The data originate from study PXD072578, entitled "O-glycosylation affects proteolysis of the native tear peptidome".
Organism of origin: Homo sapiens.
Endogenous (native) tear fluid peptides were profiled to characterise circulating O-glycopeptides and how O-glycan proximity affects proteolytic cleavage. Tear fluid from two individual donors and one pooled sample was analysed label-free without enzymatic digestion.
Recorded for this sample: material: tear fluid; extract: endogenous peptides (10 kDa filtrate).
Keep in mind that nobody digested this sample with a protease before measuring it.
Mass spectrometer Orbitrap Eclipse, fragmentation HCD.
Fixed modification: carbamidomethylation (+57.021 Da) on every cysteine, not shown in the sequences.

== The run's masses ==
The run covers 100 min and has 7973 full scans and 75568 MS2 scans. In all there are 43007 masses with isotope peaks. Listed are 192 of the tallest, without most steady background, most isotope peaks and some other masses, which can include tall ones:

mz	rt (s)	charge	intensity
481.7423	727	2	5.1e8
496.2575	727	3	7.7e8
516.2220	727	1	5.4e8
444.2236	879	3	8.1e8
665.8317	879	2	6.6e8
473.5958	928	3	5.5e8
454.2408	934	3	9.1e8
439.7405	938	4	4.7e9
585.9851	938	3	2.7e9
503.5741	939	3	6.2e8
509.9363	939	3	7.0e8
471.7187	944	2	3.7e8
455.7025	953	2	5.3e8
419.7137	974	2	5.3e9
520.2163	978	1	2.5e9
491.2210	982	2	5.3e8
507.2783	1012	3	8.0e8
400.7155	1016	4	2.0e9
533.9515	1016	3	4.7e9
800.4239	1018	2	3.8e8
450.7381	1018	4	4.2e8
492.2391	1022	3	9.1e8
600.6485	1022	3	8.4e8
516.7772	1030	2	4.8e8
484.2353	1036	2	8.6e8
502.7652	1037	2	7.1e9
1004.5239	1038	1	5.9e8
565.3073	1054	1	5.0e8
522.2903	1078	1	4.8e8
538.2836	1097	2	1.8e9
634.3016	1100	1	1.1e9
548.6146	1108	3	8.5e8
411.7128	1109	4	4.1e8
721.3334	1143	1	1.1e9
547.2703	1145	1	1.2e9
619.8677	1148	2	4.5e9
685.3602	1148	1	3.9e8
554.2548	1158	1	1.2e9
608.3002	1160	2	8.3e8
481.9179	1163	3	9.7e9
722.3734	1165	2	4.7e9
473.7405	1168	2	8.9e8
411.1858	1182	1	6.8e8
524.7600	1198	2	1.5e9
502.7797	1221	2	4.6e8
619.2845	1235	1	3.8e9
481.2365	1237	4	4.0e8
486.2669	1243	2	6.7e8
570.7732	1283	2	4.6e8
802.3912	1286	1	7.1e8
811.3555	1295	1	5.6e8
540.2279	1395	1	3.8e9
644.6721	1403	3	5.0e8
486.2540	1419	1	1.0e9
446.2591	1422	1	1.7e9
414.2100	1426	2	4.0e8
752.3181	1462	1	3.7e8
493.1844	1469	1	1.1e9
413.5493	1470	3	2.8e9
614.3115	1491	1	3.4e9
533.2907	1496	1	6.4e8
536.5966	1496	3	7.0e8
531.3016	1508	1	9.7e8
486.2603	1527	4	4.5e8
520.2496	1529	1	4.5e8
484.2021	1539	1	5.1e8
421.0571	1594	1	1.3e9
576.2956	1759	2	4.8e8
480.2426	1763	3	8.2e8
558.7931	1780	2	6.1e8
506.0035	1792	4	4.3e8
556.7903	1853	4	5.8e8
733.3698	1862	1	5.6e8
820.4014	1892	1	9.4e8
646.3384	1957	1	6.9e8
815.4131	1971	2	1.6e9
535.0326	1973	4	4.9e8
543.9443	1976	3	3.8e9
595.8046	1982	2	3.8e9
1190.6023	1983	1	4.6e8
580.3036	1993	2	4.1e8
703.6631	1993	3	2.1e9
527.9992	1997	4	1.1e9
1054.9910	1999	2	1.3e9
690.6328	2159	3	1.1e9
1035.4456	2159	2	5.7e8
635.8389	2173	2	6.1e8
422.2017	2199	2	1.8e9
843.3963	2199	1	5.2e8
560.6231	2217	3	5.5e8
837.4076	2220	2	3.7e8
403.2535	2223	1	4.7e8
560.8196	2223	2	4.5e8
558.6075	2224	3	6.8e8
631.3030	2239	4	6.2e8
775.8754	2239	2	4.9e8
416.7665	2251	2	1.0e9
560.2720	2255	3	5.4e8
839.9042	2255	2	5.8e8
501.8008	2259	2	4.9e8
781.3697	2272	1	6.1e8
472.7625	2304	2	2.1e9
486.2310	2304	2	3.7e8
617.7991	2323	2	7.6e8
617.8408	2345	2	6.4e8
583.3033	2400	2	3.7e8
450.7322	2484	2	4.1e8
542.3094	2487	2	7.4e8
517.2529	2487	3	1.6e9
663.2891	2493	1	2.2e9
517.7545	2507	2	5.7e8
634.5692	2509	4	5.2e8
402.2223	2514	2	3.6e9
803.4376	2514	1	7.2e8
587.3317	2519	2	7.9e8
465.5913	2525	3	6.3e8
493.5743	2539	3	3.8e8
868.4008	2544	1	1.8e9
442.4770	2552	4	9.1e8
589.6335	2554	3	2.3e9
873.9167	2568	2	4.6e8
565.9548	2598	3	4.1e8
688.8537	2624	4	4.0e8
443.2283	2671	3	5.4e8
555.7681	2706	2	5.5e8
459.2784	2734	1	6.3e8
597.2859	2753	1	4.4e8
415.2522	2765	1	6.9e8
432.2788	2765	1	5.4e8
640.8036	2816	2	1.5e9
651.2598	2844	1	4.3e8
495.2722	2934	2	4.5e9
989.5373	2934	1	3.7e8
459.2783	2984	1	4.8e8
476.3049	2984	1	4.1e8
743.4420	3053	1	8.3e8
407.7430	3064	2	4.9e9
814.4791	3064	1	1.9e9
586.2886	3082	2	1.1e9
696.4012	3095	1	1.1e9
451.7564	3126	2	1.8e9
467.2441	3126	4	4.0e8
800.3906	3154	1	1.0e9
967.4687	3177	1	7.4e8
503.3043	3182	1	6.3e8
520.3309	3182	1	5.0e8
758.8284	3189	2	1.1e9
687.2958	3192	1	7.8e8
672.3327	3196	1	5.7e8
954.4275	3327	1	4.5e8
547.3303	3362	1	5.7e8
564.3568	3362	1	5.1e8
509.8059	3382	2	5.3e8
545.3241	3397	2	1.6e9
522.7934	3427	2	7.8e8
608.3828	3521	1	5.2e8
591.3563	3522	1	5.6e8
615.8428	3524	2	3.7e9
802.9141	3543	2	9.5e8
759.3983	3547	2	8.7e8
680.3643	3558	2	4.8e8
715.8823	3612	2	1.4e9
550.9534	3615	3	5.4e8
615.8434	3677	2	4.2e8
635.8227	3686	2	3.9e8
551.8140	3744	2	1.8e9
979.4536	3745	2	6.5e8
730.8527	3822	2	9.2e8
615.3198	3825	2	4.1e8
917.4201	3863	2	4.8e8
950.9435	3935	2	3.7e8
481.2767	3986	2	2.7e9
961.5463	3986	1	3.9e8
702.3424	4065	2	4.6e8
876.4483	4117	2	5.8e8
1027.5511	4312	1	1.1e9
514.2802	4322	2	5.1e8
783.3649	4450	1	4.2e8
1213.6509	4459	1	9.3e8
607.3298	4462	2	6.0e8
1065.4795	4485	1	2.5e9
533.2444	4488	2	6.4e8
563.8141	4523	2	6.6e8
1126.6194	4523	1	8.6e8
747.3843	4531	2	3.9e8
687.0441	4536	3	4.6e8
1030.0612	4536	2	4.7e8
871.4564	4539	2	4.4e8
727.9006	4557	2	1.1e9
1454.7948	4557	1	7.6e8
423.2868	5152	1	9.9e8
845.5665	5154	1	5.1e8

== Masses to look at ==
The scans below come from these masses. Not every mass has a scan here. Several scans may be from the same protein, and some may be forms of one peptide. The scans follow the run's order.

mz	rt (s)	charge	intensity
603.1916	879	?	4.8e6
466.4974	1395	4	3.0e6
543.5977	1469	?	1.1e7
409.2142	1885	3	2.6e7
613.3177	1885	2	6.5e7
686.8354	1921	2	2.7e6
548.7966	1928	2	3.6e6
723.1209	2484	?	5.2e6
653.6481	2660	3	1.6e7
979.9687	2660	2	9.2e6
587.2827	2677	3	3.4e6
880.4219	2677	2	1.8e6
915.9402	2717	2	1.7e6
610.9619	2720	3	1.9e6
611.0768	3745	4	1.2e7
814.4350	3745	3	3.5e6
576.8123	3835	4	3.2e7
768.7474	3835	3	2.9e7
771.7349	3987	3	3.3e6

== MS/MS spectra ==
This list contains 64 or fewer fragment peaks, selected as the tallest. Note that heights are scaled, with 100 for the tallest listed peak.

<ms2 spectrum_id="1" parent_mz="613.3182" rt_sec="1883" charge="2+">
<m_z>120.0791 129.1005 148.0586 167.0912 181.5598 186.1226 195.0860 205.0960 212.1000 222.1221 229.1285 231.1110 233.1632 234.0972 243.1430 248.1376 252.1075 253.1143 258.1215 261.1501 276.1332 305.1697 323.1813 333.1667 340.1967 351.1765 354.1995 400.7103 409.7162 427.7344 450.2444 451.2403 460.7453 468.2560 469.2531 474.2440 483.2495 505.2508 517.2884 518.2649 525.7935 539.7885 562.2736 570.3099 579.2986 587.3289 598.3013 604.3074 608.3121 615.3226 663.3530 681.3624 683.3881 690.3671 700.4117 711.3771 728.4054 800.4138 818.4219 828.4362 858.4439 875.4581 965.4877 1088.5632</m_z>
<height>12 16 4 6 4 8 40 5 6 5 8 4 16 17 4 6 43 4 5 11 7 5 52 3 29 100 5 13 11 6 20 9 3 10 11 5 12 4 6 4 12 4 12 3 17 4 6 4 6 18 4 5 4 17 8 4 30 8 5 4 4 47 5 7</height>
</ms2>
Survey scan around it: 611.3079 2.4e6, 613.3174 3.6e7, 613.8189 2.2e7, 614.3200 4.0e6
Annotated peaks:
* 148.0586 = y1+ +E
* 875.4581 = y8+
* 1088.5632 = y11+ +GGV
* 195.0860 = b2+ +HG
* 252.1075 = b3+ +G
* 351.1765 = b4+ +V
* 505.2508 = b6+ +PG
* 562.2736 = b7+ +G
* 690.3671 = b8+ +K
* 818.4219 = b9+ +Q
* 409.7162 = b9++
* 965.4877 = b10+ +F
* 483.2495 = b10++
* 539.7885 = b11++ +I
* 518.2649 = y4-H2O+
* 858.4439 = y8-NH3+
* 234.0972 = b3-H2O+
* 333.1667 = b4-H2O+
* 800.4138 = b9-H2O+
* 400.7103 = b9-H2O++
* 474.2440 = b10-H2O++
* 167.0912 = a2+
* 323.1813 = a4+
* 604.3074 = precursor-H2O++
* 186.1226 = internal GK
* 212.1000 = internal PGG
* 243.1430 = internal GGK
* 248.1376 = internal QF-CO
* 276.1332 = internal QF
* 340.1967 = internal PGGK
* 468.2560 = internal PGGKQ
* 615.3226 = internal PGGKQF
* 120.0791 = F immonium
Top hit: HGGVPGGKQFIE
ID confidence: 99%

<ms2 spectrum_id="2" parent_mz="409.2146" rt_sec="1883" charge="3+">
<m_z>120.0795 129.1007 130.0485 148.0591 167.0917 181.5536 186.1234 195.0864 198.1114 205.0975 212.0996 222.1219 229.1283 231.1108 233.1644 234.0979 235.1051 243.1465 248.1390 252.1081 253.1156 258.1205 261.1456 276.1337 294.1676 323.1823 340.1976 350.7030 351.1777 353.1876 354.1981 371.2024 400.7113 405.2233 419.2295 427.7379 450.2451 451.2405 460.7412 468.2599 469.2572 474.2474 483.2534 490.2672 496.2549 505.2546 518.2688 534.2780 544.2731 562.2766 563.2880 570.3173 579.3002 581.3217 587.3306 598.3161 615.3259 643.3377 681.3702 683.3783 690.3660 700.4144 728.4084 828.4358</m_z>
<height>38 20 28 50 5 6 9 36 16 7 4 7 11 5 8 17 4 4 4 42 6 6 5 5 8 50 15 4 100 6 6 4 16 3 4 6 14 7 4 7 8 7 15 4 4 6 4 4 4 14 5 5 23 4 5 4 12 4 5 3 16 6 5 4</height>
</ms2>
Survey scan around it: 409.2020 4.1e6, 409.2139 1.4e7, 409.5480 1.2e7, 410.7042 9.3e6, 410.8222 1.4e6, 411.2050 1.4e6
The same neutral mass as scan 1, in a different charge state and at about the same time. Recurring here: scan 1's b2+, b3+, b4+, b6+, b7+, b8+, b10++ and y1+.
Annotated peaks:
* 148.0591 = y1+ +E
* 261.1456 = y2+ +I
* 195.0864 = b2+ +HG
* 252.1081 = b3+ +G
* 351.1777 = b4+ +V
* 505.2546 = b6+ +PG
* 562.2766 = b7+ +G
* 690.3660 = b8+ +K
* 483.2534 = b10++ +QF
* 130.0485 = y1-H2O+
* 518.2688 = y4-H2O+
* 234.0979 = b3-H2O+
* 544.2731 = b7-H2O+
* 400.7113 = b9-H2O++
* 474.2474 = b10-H2O++
* 167.0917 = a2+
* 323.1823 = a4+
* 534.2780 = a7+
* 186.1234 = internal GK
* 243.1465 = internal GGK
* 248.1390 = internal QF-CO
* 276.1337 = internal QF
* 340.1976 = internal PGGK
* 371.2024 = internal GGKQ
* 468.2599 = internal PGGKQ
* 615.3259 = internal PGGKQF
* 120.0795 = F immonium
Top hit: HGGVPGGKQFIE
ID confidence: 99%

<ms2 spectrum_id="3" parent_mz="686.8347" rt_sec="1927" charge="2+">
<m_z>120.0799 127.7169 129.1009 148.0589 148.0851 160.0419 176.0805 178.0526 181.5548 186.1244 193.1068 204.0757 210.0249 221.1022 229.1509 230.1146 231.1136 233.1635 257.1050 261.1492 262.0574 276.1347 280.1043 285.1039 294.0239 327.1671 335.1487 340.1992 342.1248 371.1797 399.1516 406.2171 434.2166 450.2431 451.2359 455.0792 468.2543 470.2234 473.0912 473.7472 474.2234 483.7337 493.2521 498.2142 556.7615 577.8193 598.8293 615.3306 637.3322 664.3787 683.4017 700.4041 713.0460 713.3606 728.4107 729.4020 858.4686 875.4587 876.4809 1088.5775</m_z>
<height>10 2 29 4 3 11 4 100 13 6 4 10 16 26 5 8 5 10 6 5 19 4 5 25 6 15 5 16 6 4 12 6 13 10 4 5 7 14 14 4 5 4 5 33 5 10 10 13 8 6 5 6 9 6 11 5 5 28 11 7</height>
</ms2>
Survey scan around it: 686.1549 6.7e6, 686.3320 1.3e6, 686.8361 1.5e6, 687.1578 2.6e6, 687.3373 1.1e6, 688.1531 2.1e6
Relative to scan 2, the neutral mass is about 147.03 Da heavier. Recurring here: that scan's y1+ and y2+. Moved by the same mass, divided by the ion's charge: scan 2's b2+ to 342.1248 (b3+ here), b3+ to 399.1516 (b4+ here), b4+ to 498.2142 (b5+ here), b10++ to 556.7615 (b11++ here).
Annotated peaks:
* 148.0589 = y1+ +E
* 261.1492 = y2+ +I
* 664.3787 = y5+ +KQF
* 875.4587 = y8+ +PGG
* 1088.5775 = y11+ +GGV
* 285.1039 = b2+ +M[Oxidation]H
* 342.1248 = b3+ +G
* 399.1516 = b4+ +G
* 498.2142 = b5+ +V
* 556.7615 = b11++
* 221.1022 = b2-CH4SO+
* 335.1487 = b4-CH4SO+
* 434.2166 = b5-CH4SO+
* 474.2234 = b10-H2O++
* 257.1050 = a2+
* 470.2234 = a5+
* 340.1992 = internal PGGK
* 615.3306 = internal PGGKQF
* 120.0799 = F immonium
Top hit: M[Oxidation]HGGVPGGKQFIE
ID confidence: 99%

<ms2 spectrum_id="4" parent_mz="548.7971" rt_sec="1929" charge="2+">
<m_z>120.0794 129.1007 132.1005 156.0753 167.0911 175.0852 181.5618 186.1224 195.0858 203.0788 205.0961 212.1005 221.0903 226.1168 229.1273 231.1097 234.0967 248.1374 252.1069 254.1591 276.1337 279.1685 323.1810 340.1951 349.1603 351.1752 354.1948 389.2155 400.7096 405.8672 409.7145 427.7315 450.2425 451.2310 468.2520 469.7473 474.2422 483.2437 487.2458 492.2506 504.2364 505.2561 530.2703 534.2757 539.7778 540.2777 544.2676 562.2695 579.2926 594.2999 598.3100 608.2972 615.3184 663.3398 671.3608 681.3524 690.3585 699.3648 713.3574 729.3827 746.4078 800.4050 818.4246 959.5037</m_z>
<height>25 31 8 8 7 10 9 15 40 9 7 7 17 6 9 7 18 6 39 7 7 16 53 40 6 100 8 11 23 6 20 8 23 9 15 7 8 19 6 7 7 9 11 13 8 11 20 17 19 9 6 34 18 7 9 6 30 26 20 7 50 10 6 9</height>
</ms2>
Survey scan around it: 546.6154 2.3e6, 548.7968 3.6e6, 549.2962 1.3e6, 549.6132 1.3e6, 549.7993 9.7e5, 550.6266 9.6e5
Relative to scan 1, this peptide measures about 129.04 Da lighter. Shared peaks include that scan's b3+, b4+, b6+, b7+, b8+, b9+, b9++ and b10++. Shifted by that mass: scan 1's y8+ to 746.4078 (y7+ here).
Annotated peaks:
* 132.1005 = y1+ +I
* 279.1685 = y2+ +F
* 746.4078 = y7+
* 195.0858 = b2+ +HG
* 252.1069 = b3+ +G
* 351.1752 = b4+ +V
* 505.2561 = b6+ +PG
* 562.2695 = b7+ +G
* 690.3585 = b8+ +K
* 818.4246 = b9+ +Q
* 409.7145 = b9++
* 483.2437 = b10++ +F
* 389.2155 = y3-H2O+
* 729.3827 = y7-NH3+
* 234.0967 = b3-H2O+
* 487.2458 = b6-H2O+
* 544.2676 = b7-H2O+
* 800.4050 = b9-H2O+
* 400.7096 = b9-H2O++
* 474.2422 = b10-H2O++
* 167.0911 = a2+
* 323.1810 = a4+
* 534.2757 = a7+
* 540.2777 = precursor-NH3++
* 186.1224 = internal GK
* 212.1005 = internal PGG
* 248.1374 = internal QF-CO
* 276.1337 = internal QF
* 340.1951 = internal PGGK
* 468.2520 = internal PGGKQ
* 615.3184 = internal PGGKQF
* 120.0794 = F immonium
Top hit: HGGVPGGKQFI
ID confidence: 99%

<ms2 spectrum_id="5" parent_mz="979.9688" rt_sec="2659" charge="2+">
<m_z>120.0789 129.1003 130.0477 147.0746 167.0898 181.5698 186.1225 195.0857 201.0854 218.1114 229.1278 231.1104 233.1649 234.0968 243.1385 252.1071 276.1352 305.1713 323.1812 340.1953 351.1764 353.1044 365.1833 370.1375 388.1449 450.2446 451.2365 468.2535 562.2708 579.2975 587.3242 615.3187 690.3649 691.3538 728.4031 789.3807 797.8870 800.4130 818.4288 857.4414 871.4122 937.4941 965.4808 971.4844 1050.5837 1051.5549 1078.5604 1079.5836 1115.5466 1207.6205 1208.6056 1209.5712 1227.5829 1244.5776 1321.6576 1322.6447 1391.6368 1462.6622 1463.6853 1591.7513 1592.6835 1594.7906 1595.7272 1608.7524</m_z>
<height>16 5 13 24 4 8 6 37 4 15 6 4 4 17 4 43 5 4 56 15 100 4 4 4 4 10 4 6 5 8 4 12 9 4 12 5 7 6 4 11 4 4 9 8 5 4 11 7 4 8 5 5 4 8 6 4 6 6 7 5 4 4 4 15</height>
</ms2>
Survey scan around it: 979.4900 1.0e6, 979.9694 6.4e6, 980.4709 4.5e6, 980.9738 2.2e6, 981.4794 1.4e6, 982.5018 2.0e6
Compared with scan 2, the neutral mass is about 733.30 Da heavier. The peaks in common include scan 2's b2+, b3+, b4+, b7+ and b8+.
Annotated peaks:
* 147.0746 = y1+ +Q
* 218.1114 = y2+ +A
* 365.1833 = y3+ +F
* 1608.7524 = y15+
* 195.0857 = b2+ +HG
* 252.1071 = b3+ +G
* 351.1764 = b4+ +V
* 562.2708 = b7+ +PGG
* 690.3649 = b8+ +K
* 818.4288 = b9+ +Q
* 965.4808 = b10+ +F
* 1078.5604 = b11+ +I
* 1207.6205 = b12+ +E
* 1321.6576 = b13+ +N
* 1594.7906 = b16+ +GSE
* 797.8870 = b16++
* 871.4122 = b17++ +F
* 130.0477 = y1-NH3+
* 201.0854 = y2-NH3+
* 1591.7513 = y15-NH3+
* 234.0968 = b3-H2O+
* 800.4130 = b9-H2O+
* 789.3807 = b16-NH3++
* 167.0898 = a2+
* 323.1812 = a4+
* 937.4941 = a10+
* 1050.5837 = a11+
* 186.1225 = internal GK
* 276.1352 = internal QF
* 340.1953 = internal PGGK
* 388.1449 = internal ENGS
* 468.2535 = internal PGGKQ
* 615.3187 = internal PGGKQF
* 120.0789 = F immonium
Top hit: HGGVPGGKQFIENGSEFAQ
ID confidence: 99%

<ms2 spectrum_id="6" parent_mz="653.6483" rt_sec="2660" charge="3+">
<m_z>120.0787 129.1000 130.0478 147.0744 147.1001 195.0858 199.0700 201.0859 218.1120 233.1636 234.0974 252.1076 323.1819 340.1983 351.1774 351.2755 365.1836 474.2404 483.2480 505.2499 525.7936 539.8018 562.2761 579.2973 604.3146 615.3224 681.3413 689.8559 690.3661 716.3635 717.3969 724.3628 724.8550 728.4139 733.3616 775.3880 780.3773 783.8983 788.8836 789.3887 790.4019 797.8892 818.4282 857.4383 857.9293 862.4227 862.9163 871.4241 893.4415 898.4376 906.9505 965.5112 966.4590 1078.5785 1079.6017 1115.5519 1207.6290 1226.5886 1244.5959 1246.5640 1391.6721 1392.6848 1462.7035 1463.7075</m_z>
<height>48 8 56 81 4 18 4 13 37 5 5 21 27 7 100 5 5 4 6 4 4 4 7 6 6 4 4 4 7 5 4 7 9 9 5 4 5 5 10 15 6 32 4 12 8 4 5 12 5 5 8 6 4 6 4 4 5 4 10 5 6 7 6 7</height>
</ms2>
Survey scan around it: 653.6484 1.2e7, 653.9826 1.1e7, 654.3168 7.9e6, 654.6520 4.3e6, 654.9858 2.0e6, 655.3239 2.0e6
The same neutral mass as scan 5, in a different charge state and at about the same time. Recurring here: that scan's b9+, b11+, b12+, b16++, b17++, y1+, y2+ and y3+.
Annotated peaks:
* 147.0744 = y1+ +Q
* 218.1120 = y2+ +A
* 365.1836 = y3+ +F
* 195.0858 = b2+ +HG
* 252.1076 = b3+ +G
* 351.1774 = b4+ +V
* 505.2499 = b6+ +PG
* 562.2761 = b7+ +G
* 690.3661 = b8+ +K
* 818.4282 = b9+ +Q
* 965.5112 = b10+ +F
* 483.2480 = b10++
* 1078.5785 = b11+ +I
* 539.8018 = b11++
* 1207.6290 = b12+ +E
* 604.3146 = b12++
* 689.8559 = b14++ +NG
* 733.3616 = b15++ +S
* 797.8892 = b16++ +E
* 871.4241 = b17++ +F
* 906.9505 = b18++ +A
* 130.0478 = y1-NH3+
* 201.0859 = y2-NH3+
* 234.0974 = b3-H2O+
* 474.2404 = b10-H2O++
* 681.3413 = b14-NH3++
* 724.3628 = b15-H2O++
* 724.8550 = b15-NH3++
* 788.8836 = b16-H2O++
* 862.4227 = b17-H2O++
* 862.9163 = b17-NH3++
* 898.4376 = b18-NH3++
* 323.1819 = a4+
* 340.1983 = internal PGGK
* 615.3224 = internal PGGKQF
* 120.0787 = F immonium
* 789.3887 = b16-H2O++ isotope
Top hit: HGGVPGGKQFIENGSEFAQ
ID confidence: 99%

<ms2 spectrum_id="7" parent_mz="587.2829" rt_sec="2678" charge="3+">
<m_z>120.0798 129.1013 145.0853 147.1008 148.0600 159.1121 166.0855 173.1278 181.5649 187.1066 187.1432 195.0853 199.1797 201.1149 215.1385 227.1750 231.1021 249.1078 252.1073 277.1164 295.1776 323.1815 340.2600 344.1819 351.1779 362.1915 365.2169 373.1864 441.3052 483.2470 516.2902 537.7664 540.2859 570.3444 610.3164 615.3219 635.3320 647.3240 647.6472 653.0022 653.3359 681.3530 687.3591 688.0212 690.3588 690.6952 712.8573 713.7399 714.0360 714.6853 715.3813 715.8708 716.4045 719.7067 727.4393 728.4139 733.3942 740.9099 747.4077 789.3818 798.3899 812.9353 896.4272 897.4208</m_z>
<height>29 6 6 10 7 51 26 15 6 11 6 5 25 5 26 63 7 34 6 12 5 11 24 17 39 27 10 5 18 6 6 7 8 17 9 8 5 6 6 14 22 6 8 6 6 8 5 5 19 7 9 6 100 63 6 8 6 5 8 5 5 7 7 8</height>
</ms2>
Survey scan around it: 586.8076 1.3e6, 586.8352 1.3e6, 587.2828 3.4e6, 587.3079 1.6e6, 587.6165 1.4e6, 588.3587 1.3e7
Compared with scan 5, the neutral mass is about 199.10 Da lighter. Shared peaks include that scan's b2+, b3+, b4+ and b8+. Shifted by that mass: that scan's y3+ to 166.0855 (y1+ here).
Annotated peaks:
* 166.0855 = y1+ +F
* 195.0853 = b2+ +HG
* 252.1073 = b3+ +G
* 351.1779 = b4+ +V
* 690.3588 = b8+
* 483.2470 = b10++ +QF
* 277.1164 = y2-H2O+
* 789.3818 = b16-NH3++
* 323.1815 = a4+
* 120.0798 = F immonium
Top hit: HGGVPGGKQFIENGSEF
ID confidence: 90%

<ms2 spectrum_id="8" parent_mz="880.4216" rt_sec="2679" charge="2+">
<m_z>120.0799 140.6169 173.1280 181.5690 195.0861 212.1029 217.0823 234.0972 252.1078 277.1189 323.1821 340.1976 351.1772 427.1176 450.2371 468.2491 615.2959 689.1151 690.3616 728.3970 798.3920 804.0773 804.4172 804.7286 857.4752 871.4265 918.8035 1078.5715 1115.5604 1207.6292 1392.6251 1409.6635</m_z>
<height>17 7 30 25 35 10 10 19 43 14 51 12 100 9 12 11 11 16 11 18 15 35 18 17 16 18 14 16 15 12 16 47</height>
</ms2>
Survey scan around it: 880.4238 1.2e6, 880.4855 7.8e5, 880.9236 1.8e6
The same neutral mass as scan 7, at another charge and at about the same time. The peaks in common include that scan's b2+, b3+, b4+ and b8+.
Annotated peaks:
* 1409.6635 = y13+
* 195.0861 = b2+ +HG
* 252.1078 = b3+ +G
* 351.1772 = b4+ +V
* 690.3616 = b8+
* 1078.5715 = b11+ +QFI
* 1207.6292 = b12+ +E
* 277.1189 = y2-H2O+
* 1392.6251 = y13-NH3+
* 234.0972 = b3-H2O+
* 323.1821 = a4+
* 871.4265 = precursor-H2O++
* 212.1029 = internal PGG
* 217.0823 = internal SE
* 340.1976 = internal PGGK
* 120.0799 = F immonium
Top hit: HGGVPGGKQFIENGSEF
ID confidence: 90%

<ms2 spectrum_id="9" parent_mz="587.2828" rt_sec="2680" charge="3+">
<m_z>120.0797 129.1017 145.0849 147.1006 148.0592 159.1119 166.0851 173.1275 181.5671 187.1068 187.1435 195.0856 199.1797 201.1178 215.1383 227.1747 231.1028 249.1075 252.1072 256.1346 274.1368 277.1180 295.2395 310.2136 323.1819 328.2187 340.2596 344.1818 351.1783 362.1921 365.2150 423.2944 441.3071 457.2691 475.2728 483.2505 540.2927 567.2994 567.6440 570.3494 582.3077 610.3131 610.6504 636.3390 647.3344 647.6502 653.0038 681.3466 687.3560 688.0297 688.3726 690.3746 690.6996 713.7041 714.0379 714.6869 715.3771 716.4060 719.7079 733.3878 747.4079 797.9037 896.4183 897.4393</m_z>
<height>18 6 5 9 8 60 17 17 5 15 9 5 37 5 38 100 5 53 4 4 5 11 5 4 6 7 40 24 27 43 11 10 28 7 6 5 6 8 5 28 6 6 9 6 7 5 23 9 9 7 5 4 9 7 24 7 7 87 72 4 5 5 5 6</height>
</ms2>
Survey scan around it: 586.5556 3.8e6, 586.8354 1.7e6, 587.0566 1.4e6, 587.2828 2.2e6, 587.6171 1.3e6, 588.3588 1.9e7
The same precursor as scan 7 and at about the same time. Recurring here: scan 7's b2+, b3+, b4+, b8+, b10++ and y1+.
Annotated peaks:
* 166.0851 = y1+ +F
* 195.0856 = b2+ +HG
* 252.1072 = b3+ +G
* 351.1783 = b4+ +V
* 690.3746 = b8+
* 483.2505 = b10++ +QF
* 277.1180 = y2-H2O+
* 681.3466 = b14-NH3++
* 323.1819 = a4+
* 120.0797 = F immonium
Top hit: HGGVPGGKQFIENGSEF
ID confidence: 90%

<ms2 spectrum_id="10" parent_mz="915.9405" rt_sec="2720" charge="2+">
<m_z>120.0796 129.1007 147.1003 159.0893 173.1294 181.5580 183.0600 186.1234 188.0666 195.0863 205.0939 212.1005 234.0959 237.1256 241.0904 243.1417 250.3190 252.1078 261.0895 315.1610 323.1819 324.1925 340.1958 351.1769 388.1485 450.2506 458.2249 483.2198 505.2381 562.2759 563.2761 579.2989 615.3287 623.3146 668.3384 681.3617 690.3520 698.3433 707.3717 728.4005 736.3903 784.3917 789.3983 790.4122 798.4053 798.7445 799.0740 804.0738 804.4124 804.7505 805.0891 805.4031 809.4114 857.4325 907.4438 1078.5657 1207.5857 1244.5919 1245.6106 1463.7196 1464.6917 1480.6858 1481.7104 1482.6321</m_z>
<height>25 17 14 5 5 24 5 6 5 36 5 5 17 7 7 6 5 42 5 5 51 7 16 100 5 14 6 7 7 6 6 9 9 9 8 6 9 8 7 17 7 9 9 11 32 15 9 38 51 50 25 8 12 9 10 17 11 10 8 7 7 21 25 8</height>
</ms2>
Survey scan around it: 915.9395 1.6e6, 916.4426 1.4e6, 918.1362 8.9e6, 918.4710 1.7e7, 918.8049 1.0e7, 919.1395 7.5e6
Compared with scan 8, this peptide measures about 71.04 Da heavier. Shared peaks include scan 8's b2+, b3+, b4+, b8+ and b11+. Shifted by that mass: that scan's y13+ to 1480.6858 (y14+ here).
Annotated peaks:
* 237.1256 = y2+ +FA
* 1480.6858 = y14+
* 195.0863 = b2+ +HG
* 252.1078 = b3+ +G
* 351.1769 = b4+ +V
* 562.2759 = b7+ +PGG
* 690.3520 = b8+ +K
* 1078.5657 = b11+ +QFI
* 234.0959 = b3-H2O+
* 323.1819 = a4+
* 907.4438 = precursor-NH3++
* 212.1005 = internal PGG
* 243.1417 = internal GGK
* 340.1958 = internal PGGK
* 120.0796 = F immonium
Top hit: HGGVPGGKQFIENGSEFA
ID confidence: 90%

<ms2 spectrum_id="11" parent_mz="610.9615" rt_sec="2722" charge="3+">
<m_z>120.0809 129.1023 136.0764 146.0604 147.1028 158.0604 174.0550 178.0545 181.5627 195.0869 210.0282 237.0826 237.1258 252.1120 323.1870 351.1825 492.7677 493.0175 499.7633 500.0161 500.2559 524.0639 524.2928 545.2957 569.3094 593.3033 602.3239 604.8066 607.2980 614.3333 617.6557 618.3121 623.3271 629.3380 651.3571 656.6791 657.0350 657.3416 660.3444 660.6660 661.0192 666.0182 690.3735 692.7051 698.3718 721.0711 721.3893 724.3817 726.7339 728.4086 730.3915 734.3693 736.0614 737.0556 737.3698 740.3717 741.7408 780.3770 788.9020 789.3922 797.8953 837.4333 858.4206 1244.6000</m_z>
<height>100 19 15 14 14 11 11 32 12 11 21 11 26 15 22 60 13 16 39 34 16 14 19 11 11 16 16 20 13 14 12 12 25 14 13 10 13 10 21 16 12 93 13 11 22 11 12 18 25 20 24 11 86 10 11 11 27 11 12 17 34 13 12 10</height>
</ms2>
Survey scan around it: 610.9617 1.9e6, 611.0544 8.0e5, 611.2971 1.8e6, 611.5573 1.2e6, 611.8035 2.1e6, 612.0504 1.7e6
Same neutral mass as scan 10, at another charge and at about the same time. The peaks in common include scan 10's b2+, b3+, b4+ and y2+.
Annotated peaks:
* 237.1258 = y2+ +FA
* 195.0869 = b2+ +HG
* 252.1120 = b3+ +G
* 351.1825 = b4+ +V
* 690.3735 = b8+
* 797.8953 = b16++
* 788.9020 = b16-H2O++
* 789.3922 = b16-NH3++
* 323.1870 = a4+
* 120.0809 = F immonium
Top hit: HGGVPGGKQFIENGSEFA
ID confidence: 90%

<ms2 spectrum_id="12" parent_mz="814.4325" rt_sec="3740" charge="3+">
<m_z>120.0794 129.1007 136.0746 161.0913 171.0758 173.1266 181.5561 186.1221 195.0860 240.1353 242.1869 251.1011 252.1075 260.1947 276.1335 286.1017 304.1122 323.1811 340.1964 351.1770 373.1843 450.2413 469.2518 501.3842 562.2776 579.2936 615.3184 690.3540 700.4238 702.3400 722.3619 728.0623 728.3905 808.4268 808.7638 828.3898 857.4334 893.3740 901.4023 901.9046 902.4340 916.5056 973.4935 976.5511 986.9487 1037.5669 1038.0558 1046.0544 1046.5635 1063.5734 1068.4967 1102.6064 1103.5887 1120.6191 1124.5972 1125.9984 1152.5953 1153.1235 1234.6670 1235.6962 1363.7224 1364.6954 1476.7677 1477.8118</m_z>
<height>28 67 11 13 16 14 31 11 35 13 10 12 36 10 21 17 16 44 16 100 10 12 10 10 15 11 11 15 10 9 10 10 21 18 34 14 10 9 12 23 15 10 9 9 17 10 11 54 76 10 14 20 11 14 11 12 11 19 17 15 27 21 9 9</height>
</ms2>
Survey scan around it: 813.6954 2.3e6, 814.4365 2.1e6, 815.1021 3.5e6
Against scan 6, the neutral mass is about 482.35 Da heavier. The peaks in common include that scan's b2+, b3+, b4+, b7+ and b8+.
Annotated peaks:
* 260.1947 = y2+ +LK
* 501.3842 = y4+ +KL
* 1120.6191 = y10+
* 1234.6670 = y11+ +N
* 1363.7224 = y12+ +E
* 1476.7677 = y13+ +I
* 1046.0544 = y19++
* 1152.5953 = y22++ +GGV
* 195.0860 = b2+ +HG
* 252.1075 = b3+ +G
* 351.1770 = b4+ +V
* 562.2776 = b7+ +PGG
* 690.3540 = b8+ +K
* 129.1007 = y1-H2O+
* 242.1869 = y2-H2O+
* 1046.5635 = y9-NH3+
* 1102.6064 = y10-H2O+
* 1103.5887 = y10-NH3+
* 1037.5669 = y19-NH3++
* 323.1811 = a4+
* 808.4268 = precursor-H2O+++
* 808.7638 = precursor-NH3+++
* 340.1964 = internal PGGK
* 615.3184 = internal PGGKQF
* 120.0794 = F immonium
Top hit: HGGVPGGKQFIENGSEFAQKLLK
ID confidence: 90%

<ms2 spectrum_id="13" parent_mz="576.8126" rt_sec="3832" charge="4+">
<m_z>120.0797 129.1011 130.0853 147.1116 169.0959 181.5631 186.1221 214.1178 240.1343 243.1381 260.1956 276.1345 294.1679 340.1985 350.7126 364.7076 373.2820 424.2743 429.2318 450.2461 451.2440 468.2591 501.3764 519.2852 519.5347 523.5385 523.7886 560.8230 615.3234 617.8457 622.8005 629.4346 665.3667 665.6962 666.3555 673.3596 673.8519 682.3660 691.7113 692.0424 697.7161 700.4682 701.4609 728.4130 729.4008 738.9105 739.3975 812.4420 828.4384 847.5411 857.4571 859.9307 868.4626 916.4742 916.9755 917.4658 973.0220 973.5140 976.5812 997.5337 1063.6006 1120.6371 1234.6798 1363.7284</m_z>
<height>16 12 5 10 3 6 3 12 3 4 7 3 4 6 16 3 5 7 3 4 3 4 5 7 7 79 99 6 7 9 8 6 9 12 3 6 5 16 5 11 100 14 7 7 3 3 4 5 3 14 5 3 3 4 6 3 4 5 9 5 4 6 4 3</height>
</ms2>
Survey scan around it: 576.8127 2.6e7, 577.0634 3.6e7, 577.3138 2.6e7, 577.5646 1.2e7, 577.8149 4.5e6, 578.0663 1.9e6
Compared with scan 12, the neutral mass is about 137.05 Da lighter. Recurring here: that scan's y2+, y4+, y10+, y11+ and y12+. Shifted by that mass: scan 12's b4+ to 214.1178 (b3+ here).
Annotated peaks:
* 147.1116 = y1+ +K
* 260.1956 = y2+ +L
* 373.2820 = y3+ +L
* 501.3764 = y4+ +K
* 629.4346 = y5+ +Q
* 700.4682 = y6+ +A
* 847.5411 = y7+ +F
* 424.2743 = y7++
* 976.5812 = y8+ +E
* 1063.6006 = y9+ +S
* 1120.6371 = y10+ +G
* 560.8230 = y10++
* 1234.6798 = y11+ +N
* 617.8457 = y11++
* 1363.7284 = y12+ +E
* 682.3660 = y12++
* 738.9105 = y13++ +I
* 812.4420 = y14++ +F
* 997.5337 = y18++
* 665.3667 = y18+++
* 697.7161 = y19+++ +P
* 523.5385 = y19++++
* 214.1178 = b3+ +GGV
* 828.4384 = b9+
* 129.1011 = y1-H2O+
* 130.0853 = y1-NH3+
* 523.7886 = y9-NH3++
* 673.3596 = y12-H2O++
* 673.8519 = y12-NH3++
* 186.1221 = a3+
* 276.1345 = internal QF
* 340.1985 = internal PGGK
* 468.2591 = internal PGGKQ
* 615.3234 = internal PGGKQF
* 120.0797 = F immonium
* 665.6962 = y18+++ isotope
Top hit: GGVPGGKQFIENGSEFAQKLLK
ID confidence: 99%

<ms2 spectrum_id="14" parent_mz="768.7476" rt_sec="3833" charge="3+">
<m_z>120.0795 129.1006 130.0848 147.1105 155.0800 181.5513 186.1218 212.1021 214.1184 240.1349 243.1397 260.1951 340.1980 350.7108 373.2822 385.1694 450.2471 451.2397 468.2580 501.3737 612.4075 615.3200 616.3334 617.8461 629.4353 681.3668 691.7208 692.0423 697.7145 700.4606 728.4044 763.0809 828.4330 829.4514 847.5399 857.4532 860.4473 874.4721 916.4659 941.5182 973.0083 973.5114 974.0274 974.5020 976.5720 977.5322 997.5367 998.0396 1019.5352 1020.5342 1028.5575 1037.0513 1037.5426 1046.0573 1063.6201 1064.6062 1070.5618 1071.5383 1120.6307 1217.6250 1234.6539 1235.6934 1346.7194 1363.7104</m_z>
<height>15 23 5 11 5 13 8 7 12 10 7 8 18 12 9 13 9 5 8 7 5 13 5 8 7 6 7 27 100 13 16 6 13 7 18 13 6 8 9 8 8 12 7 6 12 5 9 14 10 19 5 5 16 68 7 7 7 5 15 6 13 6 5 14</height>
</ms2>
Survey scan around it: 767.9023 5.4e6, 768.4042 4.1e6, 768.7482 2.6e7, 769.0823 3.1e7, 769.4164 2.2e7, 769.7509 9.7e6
The same neutral mass as scan 13, in a different charge state and at about the same time. The peaks in common include that scan's y7+, y8+, y9+, y10+, y11++, y12+, y18++ and y19+++.
Annotated peaks:
* 147.1105 = y1+ +K
* 260.1951 = y2+ +L
* 373.2822 = y3+ +L
* 501.3737 = y4+ +K
* 629.4353 = y5+ +Q
* 700.4606 = y6+ +A
* 847.5399 = y7+ +F
* 976.5720 = y8+ +E
* 1063.6201 = y9+ +S
* 1120.6307 = y10+ +G
* 617.8461 = y11++ +N
* 1363.7104 = y12+ +E
* 997.5367 = y18++
* 1046.0573 = y19++ +P
* 697.7145 = y19+++
* 214.1184 = b3+ +GGV
* 681.3668 = b8+
* 828.4330 = b9+ +F
* 941.5182 = b10+ +I
* 1070.5618 = b11+ +E
* 129.1006 = y1-H2O+
* 130.0848 = y1-NH3+
* 612.4075 = y5-NH3+
* 1346.7194 = y12-NH3+
* 1037.0513 = y19-H2O++
* 1037.5426 = y19-NH3++
* 186.1218 = a3+
* 763.0809 = precursor-NH3+++
* 155.0800 = internal PG
* 212.1021 = internal PGG
* 340.1980 = internal PGGK
* 468.2580 = internal PGGKQ
* 615.3200 = internal PGGKQF
* 120.0795 = F immonium
* 998.0396 = y18++ isotope
Top hit: GGVPGGKQFIENGSEFAQKLLK
ID confidence: 99%

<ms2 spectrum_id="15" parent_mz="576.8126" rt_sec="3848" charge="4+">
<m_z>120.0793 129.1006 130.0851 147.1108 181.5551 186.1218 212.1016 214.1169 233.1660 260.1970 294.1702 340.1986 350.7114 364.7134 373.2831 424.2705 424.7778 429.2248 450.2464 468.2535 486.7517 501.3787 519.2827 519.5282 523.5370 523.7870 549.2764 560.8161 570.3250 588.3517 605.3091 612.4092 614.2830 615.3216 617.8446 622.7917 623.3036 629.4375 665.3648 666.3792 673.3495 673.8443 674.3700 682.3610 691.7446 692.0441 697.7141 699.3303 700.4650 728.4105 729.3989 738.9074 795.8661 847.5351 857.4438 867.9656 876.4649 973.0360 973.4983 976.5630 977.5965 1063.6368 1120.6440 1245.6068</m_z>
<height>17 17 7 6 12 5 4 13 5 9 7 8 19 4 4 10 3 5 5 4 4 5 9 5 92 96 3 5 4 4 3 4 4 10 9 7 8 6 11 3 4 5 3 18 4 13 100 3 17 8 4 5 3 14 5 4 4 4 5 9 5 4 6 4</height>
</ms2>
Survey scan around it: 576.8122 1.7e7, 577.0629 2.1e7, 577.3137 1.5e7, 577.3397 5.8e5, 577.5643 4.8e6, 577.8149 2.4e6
Same precursor as scan 13 and at about the same time. Shared peaks include that scan's y10+, y10++, y11++, y12++, y13++, y18+++, y19+++ and y19++++.
Annotated peaks:
* 147.1108 = y1+ +K
* 260.1970 = y2+ +L
* 373.2831 = y3+ +L
* 501.3787 = y4+ +K
* 629.4375 = y5+ +Q
* 700.4650 = y6+ +A
* 847.5351 = y7+ +F
* 424.2705 = y7++
* 1120.6440 = y10+ +GSE
* 560.8161 = y10++
* 617.8446 = y11++ +N
* 682.3610 = y12++ +E
* 738.9074 = y13++ +I
* 876.4649 = y15++ +QF
* 665.3648 = y18+++ +GGK
* 697.7141 = y19+++ +P
* 523.5370 = y19++++
* 214.1169 = b3+ +GGV
* 129.1006 = y1-H2O+
* 130.0851 = y1-NH3+
* 612.4092 = y5-NH3+
* 673.3495 = y12-H2O++
* 673.8443 = y12-NH3++
* 867.9656 = y15-NH3++
* 186.1218 = a3+
* 212.1016 = internal PGG
* 340.1986 = internal PGGK
* 468.2535 = internal PGGKQ
* 615.3216 = internal PGGKQF
* 120.0793 = F immonium
* 523.7870 = y19++++ isotope
Top hit: GGVPGGKQFIENGSEFAQKLLK
ID confidence: 99%

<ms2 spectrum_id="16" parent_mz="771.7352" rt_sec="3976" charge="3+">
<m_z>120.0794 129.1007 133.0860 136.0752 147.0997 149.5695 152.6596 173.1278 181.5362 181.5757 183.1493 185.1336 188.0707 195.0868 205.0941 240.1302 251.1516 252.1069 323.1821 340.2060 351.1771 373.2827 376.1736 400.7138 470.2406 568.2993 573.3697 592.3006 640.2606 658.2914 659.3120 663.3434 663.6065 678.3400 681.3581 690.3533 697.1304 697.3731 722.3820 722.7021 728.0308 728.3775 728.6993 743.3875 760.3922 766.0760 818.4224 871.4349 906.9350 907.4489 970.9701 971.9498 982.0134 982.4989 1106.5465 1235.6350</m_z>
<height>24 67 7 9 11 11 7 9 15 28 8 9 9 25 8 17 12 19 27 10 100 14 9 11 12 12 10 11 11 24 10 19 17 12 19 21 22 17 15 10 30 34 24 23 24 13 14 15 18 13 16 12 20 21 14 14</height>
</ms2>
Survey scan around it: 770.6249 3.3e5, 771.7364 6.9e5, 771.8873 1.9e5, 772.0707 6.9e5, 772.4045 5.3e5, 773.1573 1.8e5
Against scan 12, this peptide measures about 128.09 Da lighter. Shared peaks include scan 12's b2+, b3+ and b4+. Shifted by that mass, divided by the ion's charge: that scan's y4+ to 373.2827 (y3+ here), y12+ to 1235.6350 (y11+ here), y19++ to 982.0134 (y18++ here).
Annotated peaks:
* 373.2827 = y3+ +KLL
* 1235.6350 = y11+
* 982.0134 = y18++
* 195.0868 = b2+ +HG
* 252.1069 = b3+ +G
* 351.1771 = b4+ +V
* 818.4224 = b9+
* 871.4349 = b17++
* 906.9350 = b18++ +A
* 970.9701 = b19++ +Q
* 400.7138 = b9-H2O++
* 323.1821 = a4+
* 766.0760 = precursor-NH3+++
* 120.0794 = F immonium
Top hit: HGGVPGGKQFIENGSEFAQKLL
ID confidence: 90%

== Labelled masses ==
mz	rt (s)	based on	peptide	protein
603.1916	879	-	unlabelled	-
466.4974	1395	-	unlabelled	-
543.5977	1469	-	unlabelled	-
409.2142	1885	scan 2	HGGVPGGKQFIE	LACRT
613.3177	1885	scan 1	HGGVPGGKQFIE	LACRT
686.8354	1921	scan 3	M[Oxidation]HGGVPGGKQFIE	LACRT
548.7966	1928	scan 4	HGGVPGGKQFI	LACRT
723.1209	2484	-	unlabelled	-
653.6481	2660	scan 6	HGGVPGGKQFIENGSEFAQ	LACRT
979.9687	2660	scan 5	HGGVPGGKQFIENGSEFAQ	LACRT
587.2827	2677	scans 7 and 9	HGGVPGGKQFIENGSEF	LACRT
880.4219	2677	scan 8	HGGVPGGKQFIENGSEF	LACRT
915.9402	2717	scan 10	HGGVPGGKQFIENGSEFA	LACRT
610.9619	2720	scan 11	HGGVPGGKQFIENGSEFA	LACRT
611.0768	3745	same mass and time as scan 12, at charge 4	HGGVPGGKQFIENGSEFAQKLLK	LACRT
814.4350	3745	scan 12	HGGVPGGKQFIENGSEFAQKLLK	LACRT
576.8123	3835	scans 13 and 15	GGVPGGKQFIENGSEFAQKLLK	LACRT
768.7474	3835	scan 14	GGVPGGKQFIENGSEFAQKLLK	LACRT
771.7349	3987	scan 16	HGGVPGGKQFIENGSEFAQKLL	LACRT

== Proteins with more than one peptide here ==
- Scans 1, 2, 3, 4, 5, 6, 7, 8, 9, 10, 11, 12, 13, 14, 15 and 16: 9 peptides of Extracellular glycoprotein lacritin (LACRT, Q9GZZ8). These scans cover residues 106-129 of its 138 residues.